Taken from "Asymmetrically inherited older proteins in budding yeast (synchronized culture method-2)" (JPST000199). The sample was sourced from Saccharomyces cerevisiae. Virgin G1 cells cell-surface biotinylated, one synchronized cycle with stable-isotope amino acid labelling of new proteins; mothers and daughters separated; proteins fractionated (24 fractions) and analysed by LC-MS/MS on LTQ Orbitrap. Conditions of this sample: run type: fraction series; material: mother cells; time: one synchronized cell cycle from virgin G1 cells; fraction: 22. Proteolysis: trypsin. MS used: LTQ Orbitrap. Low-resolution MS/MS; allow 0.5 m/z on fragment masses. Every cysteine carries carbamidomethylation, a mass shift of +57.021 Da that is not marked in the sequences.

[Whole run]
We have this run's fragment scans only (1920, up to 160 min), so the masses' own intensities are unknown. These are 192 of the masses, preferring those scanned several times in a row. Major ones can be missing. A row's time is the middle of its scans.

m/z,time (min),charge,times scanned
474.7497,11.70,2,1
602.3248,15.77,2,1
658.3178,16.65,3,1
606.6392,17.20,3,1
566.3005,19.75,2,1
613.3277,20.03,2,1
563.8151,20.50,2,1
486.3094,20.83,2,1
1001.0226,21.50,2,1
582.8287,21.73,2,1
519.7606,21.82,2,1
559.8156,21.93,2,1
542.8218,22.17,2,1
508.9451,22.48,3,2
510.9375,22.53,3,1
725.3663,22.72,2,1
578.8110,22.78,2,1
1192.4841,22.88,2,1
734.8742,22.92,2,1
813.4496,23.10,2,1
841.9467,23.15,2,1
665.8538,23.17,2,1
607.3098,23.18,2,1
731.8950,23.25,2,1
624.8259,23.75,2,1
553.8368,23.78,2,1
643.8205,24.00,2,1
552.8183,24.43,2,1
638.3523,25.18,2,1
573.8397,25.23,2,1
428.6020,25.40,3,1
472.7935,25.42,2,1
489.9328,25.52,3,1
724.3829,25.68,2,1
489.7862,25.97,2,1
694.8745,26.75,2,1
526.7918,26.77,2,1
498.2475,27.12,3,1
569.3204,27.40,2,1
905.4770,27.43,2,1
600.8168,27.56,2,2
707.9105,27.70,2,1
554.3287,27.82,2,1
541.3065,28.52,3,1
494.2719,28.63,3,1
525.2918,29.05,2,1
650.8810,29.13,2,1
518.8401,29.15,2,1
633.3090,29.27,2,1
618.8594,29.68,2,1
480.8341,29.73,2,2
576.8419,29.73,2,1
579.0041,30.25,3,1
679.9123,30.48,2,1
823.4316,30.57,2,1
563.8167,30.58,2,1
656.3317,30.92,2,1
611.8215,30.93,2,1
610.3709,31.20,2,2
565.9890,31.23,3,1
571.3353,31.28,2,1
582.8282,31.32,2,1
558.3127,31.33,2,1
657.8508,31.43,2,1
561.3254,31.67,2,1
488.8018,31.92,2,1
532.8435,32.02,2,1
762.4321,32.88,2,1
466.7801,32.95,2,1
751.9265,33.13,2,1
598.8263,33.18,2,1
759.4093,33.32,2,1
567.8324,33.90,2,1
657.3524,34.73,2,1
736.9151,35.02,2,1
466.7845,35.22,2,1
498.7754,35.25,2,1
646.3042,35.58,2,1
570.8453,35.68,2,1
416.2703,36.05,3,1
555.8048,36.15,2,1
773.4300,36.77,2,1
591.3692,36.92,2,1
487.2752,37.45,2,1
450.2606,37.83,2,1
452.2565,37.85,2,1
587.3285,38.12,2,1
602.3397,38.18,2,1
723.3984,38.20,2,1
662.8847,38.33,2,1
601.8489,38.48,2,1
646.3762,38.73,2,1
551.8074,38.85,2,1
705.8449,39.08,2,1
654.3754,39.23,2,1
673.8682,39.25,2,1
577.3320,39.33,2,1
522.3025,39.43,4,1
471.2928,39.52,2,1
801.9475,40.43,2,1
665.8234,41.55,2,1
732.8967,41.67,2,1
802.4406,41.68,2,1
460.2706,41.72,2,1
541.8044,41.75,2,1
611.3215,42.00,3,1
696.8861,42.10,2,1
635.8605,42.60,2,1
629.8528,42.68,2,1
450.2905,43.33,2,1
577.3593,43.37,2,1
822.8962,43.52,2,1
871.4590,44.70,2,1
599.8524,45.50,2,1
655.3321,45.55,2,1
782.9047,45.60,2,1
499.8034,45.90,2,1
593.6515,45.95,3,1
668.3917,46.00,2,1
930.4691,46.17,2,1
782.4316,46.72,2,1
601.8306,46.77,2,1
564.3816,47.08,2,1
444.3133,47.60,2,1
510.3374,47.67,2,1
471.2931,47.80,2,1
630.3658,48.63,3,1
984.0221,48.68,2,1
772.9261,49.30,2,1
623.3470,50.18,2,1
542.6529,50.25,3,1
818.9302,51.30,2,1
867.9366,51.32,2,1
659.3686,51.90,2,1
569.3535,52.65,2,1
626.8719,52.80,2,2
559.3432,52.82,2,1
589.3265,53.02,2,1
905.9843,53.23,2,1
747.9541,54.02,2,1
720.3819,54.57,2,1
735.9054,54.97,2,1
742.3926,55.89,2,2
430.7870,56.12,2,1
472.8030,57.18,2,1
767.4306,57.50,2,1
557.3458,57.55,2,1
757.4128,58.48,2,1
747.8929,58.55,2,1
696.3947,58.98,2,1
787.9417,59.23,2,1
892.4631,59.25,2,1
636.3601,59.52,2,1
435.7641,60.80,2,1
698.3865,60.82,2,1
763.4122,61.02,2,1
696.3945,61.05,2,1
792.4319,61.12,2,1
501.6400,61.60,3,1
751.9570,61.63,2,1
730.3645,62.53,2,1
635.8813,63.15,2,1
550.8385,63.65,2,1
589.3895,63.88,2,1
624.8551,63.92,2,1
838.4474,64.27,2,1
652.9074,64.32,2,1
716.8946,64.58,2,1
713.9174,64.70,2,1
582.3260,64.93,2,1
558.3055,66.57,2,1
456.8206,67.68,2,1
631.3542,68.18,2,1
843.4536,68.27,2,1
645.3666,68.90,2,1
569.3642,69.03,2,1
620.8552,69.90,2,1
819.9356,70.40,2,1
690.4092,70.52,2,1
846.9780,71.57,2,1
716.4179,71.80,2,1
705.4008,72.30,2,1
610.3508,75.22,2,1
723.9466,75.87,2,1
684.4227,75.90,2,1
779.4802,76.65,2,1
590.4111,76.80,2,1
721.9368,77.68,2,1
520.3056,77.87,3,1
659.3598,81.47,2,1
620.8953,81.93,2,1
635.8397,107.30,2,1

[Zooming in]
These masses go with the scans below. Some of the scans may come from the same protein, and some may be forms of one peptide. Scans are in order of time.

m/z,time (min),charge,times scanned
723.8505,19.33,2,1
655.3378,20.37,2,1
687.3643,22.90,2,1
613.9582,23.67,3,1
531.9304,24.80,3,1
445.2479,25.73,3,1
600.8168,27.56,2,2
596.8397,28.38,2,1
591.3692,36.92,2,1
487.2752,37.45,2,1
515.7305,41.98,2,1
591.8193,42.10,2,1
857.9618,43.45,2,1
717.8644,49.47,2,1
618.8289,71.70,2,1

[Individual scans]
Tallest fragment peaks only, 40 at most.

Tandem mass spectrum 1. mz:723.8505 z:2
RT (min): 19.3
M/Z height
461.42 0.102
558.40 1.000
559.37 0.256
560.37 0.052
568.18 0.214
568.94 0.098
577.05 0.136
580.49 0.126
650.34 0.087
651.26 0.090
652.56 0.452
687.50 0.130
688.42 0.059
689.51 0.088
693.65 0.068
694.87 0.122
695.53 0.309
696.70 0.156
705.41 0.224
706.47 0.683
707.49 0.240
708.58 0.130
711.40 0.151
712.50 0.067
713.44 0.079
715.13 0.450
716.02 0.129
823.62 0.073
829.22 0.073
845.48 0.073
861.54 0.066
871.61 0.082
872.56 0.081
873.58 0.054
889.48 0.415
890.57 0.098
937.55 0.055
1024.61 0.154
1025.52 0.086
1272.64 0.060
Leading candidate: FFQSNQHPSAQR - 99%
Peak annotations: {"y4": 461.42, "y5": 558.40, "y5 iso1": 559.37, "y10^2": 577.05, "y11^2": 650.34, "y6": 695.53, "y6 iso1": 696.70, "p-H2O^2": 715.13, "y7": 823.62, "a7": 861.54, "b7-H2O": 871.61, "b7": 889.48, "b7 iso1": 890.57, "y8": 937.55, "y9": 1024.61, "y9 iso1": 1025.52, "b11": 1272.64}

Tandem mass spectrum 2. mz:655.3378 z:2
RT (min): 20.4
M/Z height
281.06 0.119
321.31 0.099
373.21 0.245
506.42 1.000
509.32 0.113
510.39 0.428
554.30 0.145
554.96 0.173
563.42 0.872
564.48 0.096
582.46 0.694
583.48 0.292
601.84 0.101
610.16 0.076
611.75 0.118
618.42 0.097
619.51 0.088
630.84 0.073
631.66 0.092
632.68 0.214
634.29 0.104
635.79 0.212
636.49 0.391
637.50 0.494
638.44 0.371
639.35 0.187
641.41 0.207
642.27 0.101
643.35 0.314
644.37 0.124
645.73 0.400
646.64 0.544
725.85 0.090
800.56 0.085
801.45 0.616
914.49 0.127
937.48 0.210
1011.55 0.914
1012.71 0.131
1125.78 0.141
Leading candidate: SPNPIYQHPTR - 99%
Peak annotations: {"b3-H2O": 281.06, "y3": 373.21, "y8^2": 506.42, "b5": 509.32, "y4": 510.39, "y9-H2O^2": 554.30, "y9^2": 563.42, "p-H2O^2": 646.64, "b7": 800.56, "y6": 801.45, "y7": 914.49, "b8": 937.48, "y8": 1011.55, "y8 iso1": 1012.71}

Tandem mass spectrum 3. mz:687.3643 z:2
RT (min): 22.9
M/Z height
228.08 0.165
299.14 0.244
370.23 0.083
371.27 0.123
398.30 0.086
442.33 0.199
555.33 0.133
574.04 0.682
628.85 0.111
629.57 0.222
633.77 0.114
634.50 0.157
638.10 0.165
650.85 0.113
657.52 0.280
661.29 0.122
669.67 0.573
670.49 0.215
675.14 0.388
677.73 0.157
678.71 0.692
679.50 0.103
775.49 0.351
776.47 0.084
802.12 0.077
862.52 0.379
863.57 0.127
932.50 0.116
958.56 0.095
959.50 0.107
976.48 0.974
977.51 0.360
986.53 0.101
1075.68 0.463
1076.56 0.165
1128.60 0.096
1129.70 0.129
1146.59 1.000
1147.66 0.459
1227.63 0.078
Leading candidate: VQAVNSGYIASHK - 99%
Peak annotations: {"b2": 228.08, "b3": 299.14, "a4": 370.23, "y3": 371.27, "b4": 398.30, "y4": 442.33, "y5": 555.33, "y11^2": 574.04, "y12-H2O^2": 628.85, "y12^2": 638.10, "p-H2O^2": 678.71, "y7": 775.49, "y7 iso1": 776.47, "y8": 862.52, "y8 iso1": 863.57, "b9": 932.50, "y9-H2O": 958.56, "y9-NH3": 959.50, "y9": 976.48, "y9 iso1": 977.51, "b10-NH3": 986.53, "y10": 1075.68, "y10 iso1": 1076.56, "y11-H2O": 1128.60, "y11": 1146.59, "y11 iso1": 1147.66, "b12": 1227.63}

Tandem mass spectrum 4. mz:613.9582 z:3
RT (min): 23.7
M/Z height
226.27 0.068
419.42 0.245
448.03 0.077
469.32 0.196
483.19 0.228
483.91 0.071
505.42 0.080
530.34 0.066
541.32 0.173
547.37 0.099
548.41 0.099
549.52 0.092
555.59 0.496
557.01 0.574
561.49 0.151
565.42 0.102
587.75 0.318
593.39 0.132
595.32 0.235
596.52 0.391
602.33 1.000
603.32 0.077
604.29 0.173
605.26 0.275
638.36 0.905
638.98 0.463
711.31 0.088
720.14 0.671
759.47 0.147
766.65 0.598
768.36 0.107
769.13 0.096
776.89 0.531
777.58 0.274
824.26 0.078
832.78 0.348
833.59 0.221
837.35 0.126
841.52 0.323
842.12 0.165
Leading candidate: GTENYYFKPQYHHR - 99%
Peak annotations: {"y6^2": 419.42, "y7^2": 483.19, "y8^2": 557.01, "y12^3": 561.49, "b5": 565.42, "y4-NH3 or y13^3": 595.32, "y9^2": 638.36, "b6-NH3 or y10-NH3^2": 711.31, "y10^2": 720.14, "y11^2": 776.89, "b13-H2O^2": 824.26, "y6": 837.35, "y12^2": 841.52}

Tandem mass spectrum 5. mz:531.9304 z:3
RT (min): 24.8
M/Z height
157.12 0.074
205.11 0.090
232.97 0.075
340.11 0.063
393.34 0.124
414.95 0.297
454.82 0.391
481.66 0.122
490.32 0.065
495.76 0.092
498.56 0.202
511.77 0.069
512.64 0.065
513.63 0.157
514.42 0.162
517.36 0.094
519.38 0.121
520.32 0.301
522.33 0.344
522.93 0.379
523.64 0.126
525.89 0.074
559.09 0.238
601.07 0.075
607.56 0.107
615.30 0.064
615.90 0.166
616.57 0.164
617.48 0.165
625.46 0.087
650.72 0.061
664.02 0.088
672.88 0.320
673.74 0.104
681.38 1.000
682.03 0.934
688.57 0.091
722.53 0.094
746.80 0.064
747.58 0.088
Leading candidate: TMMNHQYASHVLR[Label:13C(6)] - 99%
Peak annotations: {"a2": 205.11, "y3": 393.34, "y11^3": 454.82, "y8^2": 490.32, "y12^3": 498.56, "y9^2": 559.09, "b5": 615.30, "y10^2": 615.90, "y5": 617.48, "b11^2": 650.72, "y11^2": 681.38, "y6": 688.57, "y12^2": 746.80}

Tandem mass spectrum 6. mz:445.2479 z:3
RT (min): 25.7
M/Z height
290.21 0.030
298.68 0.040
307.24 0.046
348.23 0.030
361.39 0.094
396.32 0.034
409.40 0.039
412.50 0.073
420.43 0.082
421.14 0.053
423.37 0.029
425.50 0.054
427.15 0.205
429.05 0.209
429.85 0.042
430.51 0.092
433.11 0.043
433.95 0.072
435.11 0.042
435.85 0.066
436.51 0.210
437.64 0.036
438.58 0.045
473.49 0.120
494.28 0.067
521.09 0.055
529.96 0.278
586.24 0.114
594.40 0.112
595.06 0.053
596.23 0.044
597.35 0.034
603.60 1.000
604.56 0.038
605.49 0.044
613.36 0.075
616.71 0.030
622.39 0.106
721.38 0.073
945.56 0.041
Leading candidate: KFISHVQAFEK - 99%
Peak annotations: {"b5^2": 307.24, "y6^2 or a3": 361.39, "y3": 423.37, "y8^2": 473.49, "y4": 494.28, "y9^2 or b9^2": 529.96, "b10^2 or y10-H2O^2": 594.40, "y10^2": 603.60, "b5": 613.36, "y5": 622.39, "y6": 721.38, "y8": 945.56}

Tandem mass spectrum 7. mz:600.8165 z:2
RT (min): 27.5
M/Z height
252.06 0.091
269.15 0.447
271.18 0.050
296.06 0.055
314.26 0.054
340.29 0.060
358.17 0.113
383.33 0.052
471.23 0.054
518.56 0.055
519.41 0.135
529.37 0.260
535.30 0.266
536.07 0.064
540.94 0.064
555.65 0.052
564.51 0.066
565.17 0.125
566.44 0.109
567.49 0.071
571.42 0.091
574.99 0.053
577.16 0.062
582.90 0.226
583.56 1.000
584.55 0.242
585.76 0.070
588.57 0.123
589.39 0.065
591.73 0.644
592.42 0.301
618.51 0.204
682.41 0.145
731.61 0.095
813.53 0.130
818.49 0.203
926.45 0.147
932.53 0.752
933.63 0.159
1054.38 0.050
Leading candidate: MHNSIVMIQK - 99%
Peak annotations: {"b2": 269.15, "b3": 383.33, "y4": 519.41, "y9^2": 535.30, "b5-H2O": 565.17, "b5-NH3": 566.44, "b5": 583.56, "b5 iso1": 584.55, "p-H2O^2": 591.73, "y5": 618.51, "b6": 682.41, "y6": 731.61, "b7": 813.53, "y7": 818.49, "b8": 926.45, "y8": 932.53, "y8 iso1": 933.63}

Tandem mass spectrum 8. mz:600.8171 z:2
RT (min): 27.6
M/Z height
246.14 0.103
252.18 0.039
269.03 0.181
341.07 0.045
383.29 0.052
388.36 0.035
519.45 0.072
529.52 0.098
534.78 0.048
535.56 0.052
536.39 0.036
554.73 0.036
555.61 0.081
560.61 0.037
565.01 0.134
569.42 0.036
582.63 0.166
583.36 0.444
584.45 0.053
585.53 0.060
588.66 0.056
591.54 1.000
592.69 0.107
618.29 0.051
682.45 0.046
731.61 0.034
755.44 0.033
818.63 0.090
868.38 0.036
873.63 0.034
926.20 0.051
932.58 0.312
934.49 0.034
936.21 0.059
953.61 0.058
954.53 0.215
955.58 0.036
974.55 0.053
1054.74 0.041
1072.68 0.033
Same precursor as scan 7 and at about the same time. Recurring here: scan 7's b3, b5, b6, y4, y6, y7, y8 and y9^2.
Leading candidate: MHNSIVMIQK - 99%
Peak annotations: {"b2": 269.03, "b3": 383.29, "y3": 388.36, "y4": 519.45, "y9^2": 535.56, "b5": 583.36, "b5 iso1": 584.45, "p-H2O^2": 591.54, "b6": 682.45, "y6": 731.61, "y7": 818.63, "y8": 932.58, "b9": 1054.74}

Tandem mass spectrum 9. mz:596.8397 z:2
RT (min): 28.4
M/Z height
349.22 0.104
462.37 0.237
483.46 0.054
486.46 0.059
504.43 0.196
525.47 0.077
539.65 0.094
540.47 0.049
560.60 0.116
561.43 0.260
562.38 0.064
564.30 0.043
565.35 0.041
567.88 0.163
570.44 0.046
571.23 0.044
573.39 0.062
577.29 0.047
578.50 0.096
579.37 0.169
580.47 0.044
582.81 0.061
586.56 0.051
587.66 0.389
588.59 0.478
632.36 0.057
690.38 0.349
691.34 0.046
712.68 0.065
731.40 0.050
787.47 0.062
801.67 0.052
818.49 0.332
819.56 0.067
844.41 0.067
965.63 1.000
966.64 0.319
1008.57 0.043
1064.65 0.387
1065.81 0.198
Leading candidate: KVFQEVISSR - 99%
Peak annotations: {"y3": 349.22, "y4": 462.37, "y8^2": 483.46, "b4-NH3": 486.46, "y5": 561.43, "y5 iso1": 562.38, "p-H2O^2": 587.66, "b5": 632.36, "y6": 690.38, "y6 iso1": 691.34, "b6": 731.40, "y7": 818.49, "y7 iso1": 819.56, "b7": 844.41, "y8": 965.63, "y8 iso1": 966.64, "y9": 1064.65, "y9 iso1": 1065.81}

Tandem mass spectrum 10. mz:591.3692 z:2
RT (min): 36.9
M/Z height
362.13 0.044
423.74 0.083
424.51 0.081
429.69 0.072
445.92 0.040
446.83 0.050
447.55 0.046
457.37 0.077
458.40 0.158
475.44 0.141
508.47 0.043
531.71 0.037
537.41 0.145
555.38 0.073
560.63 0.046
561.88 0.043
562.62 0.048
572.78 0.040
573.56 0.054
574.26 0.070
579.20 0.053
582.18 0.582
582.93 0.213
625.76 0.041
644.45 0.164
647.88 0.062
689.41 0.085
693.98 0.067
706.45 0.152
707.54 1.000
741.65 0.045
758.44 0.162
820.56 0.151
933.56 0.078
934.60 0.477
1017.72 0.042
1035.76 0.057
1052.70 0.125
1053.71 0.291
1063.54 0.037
Leading candidate: K[Label:13C(6)]LNIPGELGTK[Label:13C(6)] - 99%
Peak annotations: {"a4": 447.55, "b4-H2O": 457.37, "b4-NH3": 458.40, "b4": 475.44, "b5-NH3": 555.38, "p-H2O^2": 582.18, "y7-H2O": 689.41, "y7": 707.54, "b7": 758.44, "y8": 820.56, "y9": 934.60}

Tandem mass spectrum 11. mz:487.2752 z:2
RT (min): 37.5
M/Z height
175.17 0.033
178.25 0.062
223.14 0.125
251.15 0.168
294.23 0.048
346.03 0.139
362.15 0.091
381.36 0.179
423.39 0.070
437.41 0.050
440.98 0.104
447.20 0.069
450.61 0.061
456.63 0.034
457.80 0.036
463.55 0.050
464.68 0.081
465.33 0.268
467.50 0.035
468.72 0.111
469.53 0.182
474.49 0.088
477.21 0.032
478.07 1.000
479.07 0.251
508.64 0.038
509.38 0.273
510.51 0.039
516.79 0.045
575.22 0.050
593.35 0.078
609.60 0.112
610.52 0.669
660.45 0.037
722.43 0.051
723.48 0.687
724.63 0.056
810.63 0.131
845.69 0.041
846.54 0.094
Leading candidate: YSITQSLR[Label:13C(6)] - 99%
Peak annotations: {"a2": 223.14, "b2": 251.15, "y2": 294.23, "y6^2": 362.15, "y3": 381.36, "a4": 437.41, "b4": 465.33, "p-H2O^2": 478.07, "y4": 509.38, "y4 iso1": 510.51, "b5": 593.35, "y5": 610.52, "y6": 723.48, "y6 iso1": 724.63, "y7": 810.63}

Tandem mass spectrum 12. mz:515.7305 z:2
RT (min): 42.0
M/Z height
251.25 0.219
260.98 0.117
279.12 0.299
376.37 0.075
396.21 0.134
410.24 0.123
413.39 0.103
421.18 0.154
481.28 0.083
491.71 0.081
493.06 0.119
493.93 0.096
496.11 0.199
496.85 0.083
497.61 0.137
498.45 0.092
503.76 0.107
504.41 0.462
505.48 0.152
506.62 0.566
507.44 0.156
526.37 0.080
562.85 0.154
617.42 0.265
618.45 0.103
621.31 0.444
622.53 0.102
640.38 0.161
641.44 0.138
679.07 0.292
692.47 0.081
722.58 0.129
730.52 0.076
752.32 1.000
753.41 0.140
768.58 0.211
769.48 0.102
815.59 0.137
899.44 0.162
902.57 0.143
Leading candidate: MFMSICNK - 99%
Peak annotations: {"b2": 279.12, "b3": 410.24, "y3": 421.18, "p-H2O^2": 506.62, "y5": 621.31, "y6": 752.32, "y6 iso1": 753.41, "y7": 899.44}

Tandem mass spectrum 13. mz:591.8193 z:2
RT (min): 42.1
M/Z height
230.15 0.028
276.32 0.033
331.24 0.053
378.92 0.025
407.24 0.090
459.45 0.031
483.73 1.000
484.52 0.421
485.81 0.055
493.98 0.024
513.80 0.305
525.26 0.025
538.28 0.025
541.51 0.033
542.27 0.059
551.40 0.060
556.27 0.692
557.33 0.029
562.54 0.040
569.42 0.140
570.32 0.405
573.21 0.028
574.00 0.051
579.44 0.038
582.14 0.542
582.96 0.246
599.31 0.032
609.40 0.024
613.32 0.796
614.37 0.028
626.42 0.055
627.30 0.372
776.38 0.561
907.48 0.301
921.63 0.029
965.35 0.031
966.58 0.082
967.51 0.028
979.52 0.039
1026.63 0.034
Leading candidate: no confident match

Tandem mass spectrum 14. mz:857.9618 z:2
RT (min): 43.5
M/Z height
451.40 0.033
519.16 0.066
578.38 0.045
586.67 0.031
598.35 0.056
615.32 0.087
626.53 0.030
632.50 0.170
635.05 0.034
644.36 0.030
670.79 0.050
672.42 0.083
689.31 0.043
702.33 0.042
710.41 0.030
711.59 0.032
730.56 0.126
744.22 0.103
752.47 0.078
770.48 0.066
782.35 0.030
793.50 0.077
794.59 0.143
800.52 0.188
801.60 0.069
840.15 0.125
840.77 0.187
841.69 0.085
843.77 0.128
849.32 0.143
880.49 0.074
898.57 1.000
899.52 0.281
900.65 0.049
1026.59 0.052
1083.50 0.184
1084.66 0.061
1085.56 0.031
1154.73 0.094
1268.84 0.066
Leading candidate: DIFANAGKPPNAASTIK - 99%
Peak annotations: {"b6-NH3": 615.32, "b6": 632.50, "b7-NH3": 672.42, "b7": 689.31, "y15^2": 744.22, "b8-NH3 or y16^2": 800.52, "p-H2O^2": 849.32, "y9-H2O": 880.49, "y9": 898.57, "y9 iso1": 899.52, "y10": 1026.59, "y11": 1083.50, "y11 iso1": 1084.66, "y12": 1154.73, "y13": 1268.84}

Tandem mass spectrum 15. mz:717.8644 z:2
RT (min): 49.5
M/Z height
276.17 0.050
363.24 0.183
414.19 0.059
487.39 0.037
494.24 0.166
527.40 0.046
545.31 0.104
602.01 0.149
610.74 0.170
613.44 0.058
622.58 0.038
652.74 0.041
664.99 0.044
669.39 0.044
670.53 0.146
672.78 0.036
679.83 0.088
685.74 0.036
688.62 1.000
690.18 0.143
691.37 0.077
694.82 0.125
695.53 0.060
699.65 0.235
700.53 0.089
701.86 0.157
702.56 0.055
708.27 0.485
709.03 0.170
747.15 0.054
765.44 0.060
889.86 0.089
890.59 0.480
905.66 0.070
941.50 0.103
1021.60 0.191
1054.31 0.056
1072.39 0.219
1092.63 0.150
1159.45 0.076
Leading candidate: ITQAMYGGLMSTR[Label:13C(6)] - 99%
Peak annotations: {"b4": 414.19, "b5-H2O": 527.40, "b5": 545.31, "y11-H2O^2": 602.01, "y11^2": 610.74, "y5": 613.44, "y6": 670.53, "b7": 765.44, "y8": 890.59, "y9": 1021.60, "y10": 1092.63}

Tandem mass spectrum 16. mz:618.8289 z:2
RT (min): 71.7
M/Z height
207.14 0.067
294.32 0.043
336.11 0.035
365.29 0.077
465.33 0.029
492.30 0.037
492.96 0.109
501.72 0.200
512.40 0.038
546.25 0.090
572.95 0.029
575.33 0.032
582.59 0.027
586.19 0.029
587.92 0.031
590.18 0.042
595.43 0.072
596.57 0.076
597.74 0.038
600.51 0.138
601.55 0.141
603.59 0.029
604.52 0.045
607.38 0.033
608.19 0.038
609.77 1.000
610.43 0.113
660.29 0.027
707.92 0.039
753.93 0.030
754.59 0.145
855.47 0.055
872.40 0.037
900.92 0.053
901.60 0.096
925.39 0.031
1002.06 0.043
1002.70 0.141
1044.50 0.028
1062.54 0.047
Leading candidate: SFTFQNFALR[Label:13C(6)] - 99%
Peak annotations: {"a2": 207.14, "y2": 294.32, "b3": 336.11, "y3": 365.29, "b4-H2O": 465.33, "y8-H2O^2": 492.96, "y8^2": 501.72, "y4": 512.40, "p-H2O^2": 609.77, "y6": 754.59, "b7-NH3": 855.47, "b7": 872.40, "y7": 901.60, "b8-H2O": 925.39, "y8": 1002.70}

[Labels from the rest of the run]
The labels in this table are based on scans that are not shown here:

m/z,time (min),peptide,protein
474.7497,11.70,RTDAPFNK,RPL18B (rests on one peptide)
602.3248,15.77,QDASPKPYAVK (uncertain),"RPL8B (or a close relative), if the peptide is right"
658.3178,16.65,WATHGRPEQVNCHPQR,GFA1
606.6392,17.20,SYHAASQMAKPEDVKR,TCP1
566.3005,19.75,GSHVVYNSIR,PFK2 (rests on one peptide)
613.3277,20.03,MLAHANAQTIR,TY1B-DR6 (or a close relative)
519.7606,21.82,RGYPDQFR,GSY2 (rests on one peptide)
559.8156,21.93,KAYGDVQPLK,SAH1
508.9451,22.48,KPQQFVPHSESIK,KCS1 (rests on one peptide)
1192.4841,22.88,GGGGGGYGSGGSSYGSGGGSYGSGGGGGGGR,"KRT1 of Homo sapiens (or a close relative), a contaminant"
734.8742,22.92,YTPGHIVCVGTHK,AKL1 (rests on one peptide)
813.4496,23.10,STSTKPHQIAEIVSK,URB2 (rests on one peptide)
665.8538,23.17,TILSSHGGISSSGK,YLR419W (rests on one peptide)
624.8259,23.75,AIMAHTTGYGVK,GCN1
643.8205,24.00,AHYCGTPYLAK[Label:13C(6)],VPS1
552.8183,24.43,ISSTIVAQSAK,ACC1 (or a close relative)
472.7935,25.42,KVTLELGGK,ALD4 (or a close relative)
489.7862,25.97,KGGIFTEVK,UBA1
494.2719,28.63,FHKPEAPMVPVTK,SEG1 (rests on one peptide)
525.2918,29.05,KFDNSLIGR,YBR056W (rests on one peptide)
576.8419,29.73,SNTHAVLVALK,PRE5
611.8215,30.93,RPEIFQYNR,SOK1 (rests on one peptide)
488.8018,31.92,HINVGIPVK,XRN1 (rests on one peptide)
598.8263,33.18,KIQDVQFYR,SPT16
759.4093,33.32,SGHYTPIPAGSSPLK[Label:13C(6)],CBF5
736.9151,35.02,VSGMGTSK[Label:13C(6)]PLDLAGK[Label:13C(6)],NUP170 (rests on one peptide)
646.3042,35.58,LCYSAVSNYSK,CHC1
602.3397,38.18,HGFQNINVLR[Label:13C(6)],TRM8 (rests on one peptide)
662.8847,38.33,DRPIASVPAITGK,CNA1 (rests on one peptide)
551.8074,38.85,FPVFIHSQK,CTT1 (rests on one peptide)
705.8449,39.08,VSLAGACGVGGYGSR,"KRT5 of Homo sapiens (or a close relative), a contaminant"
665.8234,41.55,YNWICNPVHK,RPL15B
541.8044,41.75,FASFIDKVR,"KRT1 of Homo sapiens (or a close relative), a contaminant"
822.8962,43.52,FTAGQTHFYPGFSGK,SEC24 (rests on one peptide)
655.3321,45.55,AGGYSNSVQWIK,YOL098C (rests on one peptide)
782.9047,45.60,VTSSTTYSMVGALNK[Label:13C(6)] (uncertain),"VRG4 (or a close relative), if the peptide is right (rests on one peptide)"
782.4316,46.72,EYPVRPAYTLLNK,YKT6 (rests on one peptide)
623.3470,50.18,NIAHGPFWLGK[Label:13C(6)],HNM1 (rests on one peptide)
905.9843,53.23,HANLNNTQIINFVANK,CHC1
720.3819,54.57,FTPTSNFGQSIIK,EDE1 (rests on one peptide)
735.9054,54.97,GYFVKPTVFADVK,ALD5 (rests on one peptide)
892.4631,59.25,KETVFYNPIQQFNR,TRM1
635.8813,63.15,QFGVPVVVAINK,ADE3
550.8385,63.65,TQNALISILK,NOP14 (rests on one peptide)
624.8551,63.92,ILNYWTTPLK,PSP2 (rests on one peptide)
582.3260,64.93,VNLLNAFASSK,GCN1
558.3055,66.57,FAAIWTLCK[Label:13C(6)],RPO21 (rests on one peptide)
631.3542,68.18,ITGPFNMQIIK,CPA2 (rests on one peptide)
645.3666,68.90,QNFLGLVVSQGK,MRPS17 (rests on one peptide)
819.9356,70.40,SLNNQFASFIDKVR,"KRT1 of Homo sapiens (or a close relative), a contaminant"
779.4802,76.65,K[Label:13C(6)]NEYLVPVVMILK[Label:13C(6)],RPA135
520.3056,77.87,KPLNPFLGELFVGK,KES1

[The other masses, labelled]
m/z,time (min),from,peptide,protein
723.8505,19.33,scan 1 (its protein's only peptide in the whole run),FFQSNQHPSAQR,CUE1 (rests on one peptide)
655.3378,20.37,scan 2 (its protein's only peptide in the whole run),SPNPIYQHPTR,SEA4 (rests on one peptide)
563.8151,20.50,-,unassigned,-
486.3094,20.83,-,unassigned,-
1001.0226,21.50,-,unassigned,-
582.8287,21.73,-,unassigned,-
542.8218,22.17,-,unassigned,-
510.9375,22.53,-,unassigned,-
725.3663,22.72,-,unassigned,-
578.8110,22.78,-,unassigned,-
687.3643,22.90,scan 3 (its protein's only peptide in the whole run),VQAVNSGYIASHK,PYK2 (rests on one peptide)
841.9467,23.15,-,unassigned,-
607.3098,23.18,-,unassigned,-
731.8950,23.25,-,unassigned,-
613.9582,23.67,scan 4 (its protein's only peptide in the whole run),GTENYYFKPQYHHR,SEY1 (rests on one peptide)
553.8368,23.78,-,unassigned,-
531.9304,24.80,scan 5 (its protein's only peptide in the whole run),TMMNHQYASHVLR[Label:13C(6)],NOP9 (rests on one peptide)
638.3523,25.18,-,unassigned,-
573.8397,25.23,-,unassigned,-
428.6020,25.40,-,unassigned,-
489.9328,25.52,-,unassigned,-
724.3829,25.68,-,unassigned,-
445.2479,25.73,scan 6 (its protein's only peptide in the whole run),KFISHVQAFEK,CLU1 (rests on one peptide)
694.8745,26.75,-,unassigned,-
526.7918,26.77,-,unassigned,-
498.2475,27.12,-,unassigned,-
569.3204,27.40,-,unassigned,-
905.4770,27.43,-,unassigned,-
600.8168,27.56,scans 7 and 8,MHNSIVMIQK,MYO2
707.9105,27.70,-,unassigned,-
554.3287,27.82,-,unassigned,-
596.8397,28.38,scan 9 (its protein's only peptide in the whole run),KVFQEVISSR,POS5 (rests on one peptide)
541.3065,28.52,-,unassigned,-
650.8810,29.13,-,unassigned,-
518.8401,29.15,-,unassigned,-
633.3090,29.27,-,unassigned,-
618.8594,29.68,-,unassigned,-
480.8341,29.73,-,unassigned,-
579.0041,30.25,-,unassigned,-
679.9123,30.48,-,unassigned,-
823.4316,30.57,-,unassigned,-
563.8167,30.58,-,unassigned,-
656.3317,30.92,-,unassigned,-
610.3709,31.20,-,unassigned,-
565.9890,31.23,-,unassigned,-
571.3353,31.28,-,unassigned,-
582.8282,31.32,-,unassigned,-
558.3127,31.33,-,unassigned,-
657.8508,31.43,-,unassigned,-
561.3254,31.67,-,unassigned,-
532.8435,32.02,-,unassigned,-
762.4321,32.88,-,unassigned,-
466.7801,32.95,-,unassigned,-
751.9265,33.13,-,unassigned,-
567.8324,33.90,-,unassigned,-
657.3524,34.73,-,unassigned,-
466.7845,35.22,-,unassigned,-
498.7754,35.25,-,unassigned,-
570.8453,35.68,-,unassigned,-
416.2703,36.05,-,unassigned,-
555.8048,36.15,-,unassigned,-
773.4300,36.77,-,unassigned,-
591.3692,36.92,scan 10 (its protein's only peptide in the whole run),K[Label:13C(6)]LNIPGELGTK[Label:13C(6)],ARH1 (rests on one peptide)
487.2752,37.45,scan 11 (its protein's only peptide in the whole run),YSITQSLR[Label:13C(6)],RIX1 (rests on one peptide)
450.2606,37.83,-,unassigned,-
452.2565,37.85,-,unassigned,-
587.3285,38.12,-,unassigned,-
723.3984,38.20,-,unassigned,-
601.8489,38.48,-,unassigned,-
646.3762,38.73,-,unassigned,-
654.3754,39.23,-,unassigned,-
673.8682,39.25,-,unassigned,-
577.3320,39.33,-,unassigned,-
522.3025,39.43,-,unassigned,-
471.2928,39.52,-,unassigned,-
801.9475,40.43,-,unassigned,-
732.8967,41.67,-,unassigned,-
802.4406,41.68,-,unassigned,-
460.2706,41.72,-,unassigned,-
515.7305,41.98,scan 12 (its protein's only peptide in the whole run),MFMSICNK,DIG1 (rests on one peptide)
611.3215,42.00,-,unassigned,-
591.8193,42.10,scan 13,unassigned,-
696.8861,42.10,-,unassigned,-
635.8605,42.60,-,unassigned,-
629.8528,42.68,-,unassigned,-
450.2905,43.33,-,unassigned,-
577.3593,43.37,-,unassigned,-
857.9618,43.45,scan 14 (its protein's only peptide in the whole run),DIFANAGKPPNAASTIK,TOF2 (rests on one peptide)
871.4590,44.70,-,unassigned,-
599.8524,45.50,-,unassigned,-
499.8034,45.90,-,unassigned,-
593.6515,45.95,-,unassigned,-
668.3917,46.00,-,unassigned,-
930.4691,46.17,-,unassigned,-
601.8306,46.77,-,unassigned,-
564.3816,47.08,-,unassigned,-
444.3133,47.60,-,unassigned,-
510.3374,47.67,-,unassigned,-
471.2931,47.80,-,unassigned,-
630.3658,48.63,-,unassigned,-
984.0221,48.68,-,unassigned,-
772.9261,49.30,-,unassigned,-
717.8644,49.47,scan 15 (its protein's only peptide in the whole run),ITQAMYGGLMSTR[Label:13C(6)],YER010C (rests on one peptide)
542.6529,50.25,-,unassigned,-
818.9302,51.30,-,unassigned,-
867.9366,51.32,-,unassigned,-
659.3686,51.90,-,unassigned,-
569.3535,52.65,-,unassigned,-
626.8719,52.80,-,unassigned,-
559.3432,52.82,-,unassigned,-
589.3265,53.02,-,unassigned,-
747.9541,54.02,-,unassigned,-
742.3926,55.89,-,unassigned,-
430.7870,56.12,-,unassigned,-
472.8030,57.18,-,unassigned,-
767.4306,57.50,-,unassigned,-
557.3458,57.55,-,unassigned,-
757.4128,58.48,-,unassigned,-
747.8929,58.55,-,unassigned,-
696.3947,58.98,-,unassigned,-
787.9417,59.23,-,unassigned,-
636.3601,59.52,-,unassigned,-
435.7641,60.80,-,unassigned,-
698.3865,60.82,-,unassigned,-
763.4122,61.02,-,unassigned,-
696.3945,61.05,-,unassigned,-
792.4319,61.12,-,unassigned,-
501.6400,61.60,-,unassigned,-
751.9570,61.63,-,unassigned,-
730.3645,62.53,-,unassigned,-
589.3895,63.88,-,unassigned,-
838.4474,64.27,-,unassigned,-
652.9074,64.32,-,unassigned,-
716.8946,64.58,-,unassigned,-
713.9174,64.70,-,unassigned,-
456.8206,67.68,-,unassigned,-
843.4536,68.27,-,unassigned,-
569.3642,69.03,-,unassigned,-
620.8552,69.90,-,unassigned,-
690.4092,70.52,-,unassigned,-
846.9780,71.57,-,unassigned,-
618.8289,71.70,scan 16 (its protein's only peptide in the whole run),SFTFQNFALR[Label:13C(6)],EMW1 (rests on one peptide)
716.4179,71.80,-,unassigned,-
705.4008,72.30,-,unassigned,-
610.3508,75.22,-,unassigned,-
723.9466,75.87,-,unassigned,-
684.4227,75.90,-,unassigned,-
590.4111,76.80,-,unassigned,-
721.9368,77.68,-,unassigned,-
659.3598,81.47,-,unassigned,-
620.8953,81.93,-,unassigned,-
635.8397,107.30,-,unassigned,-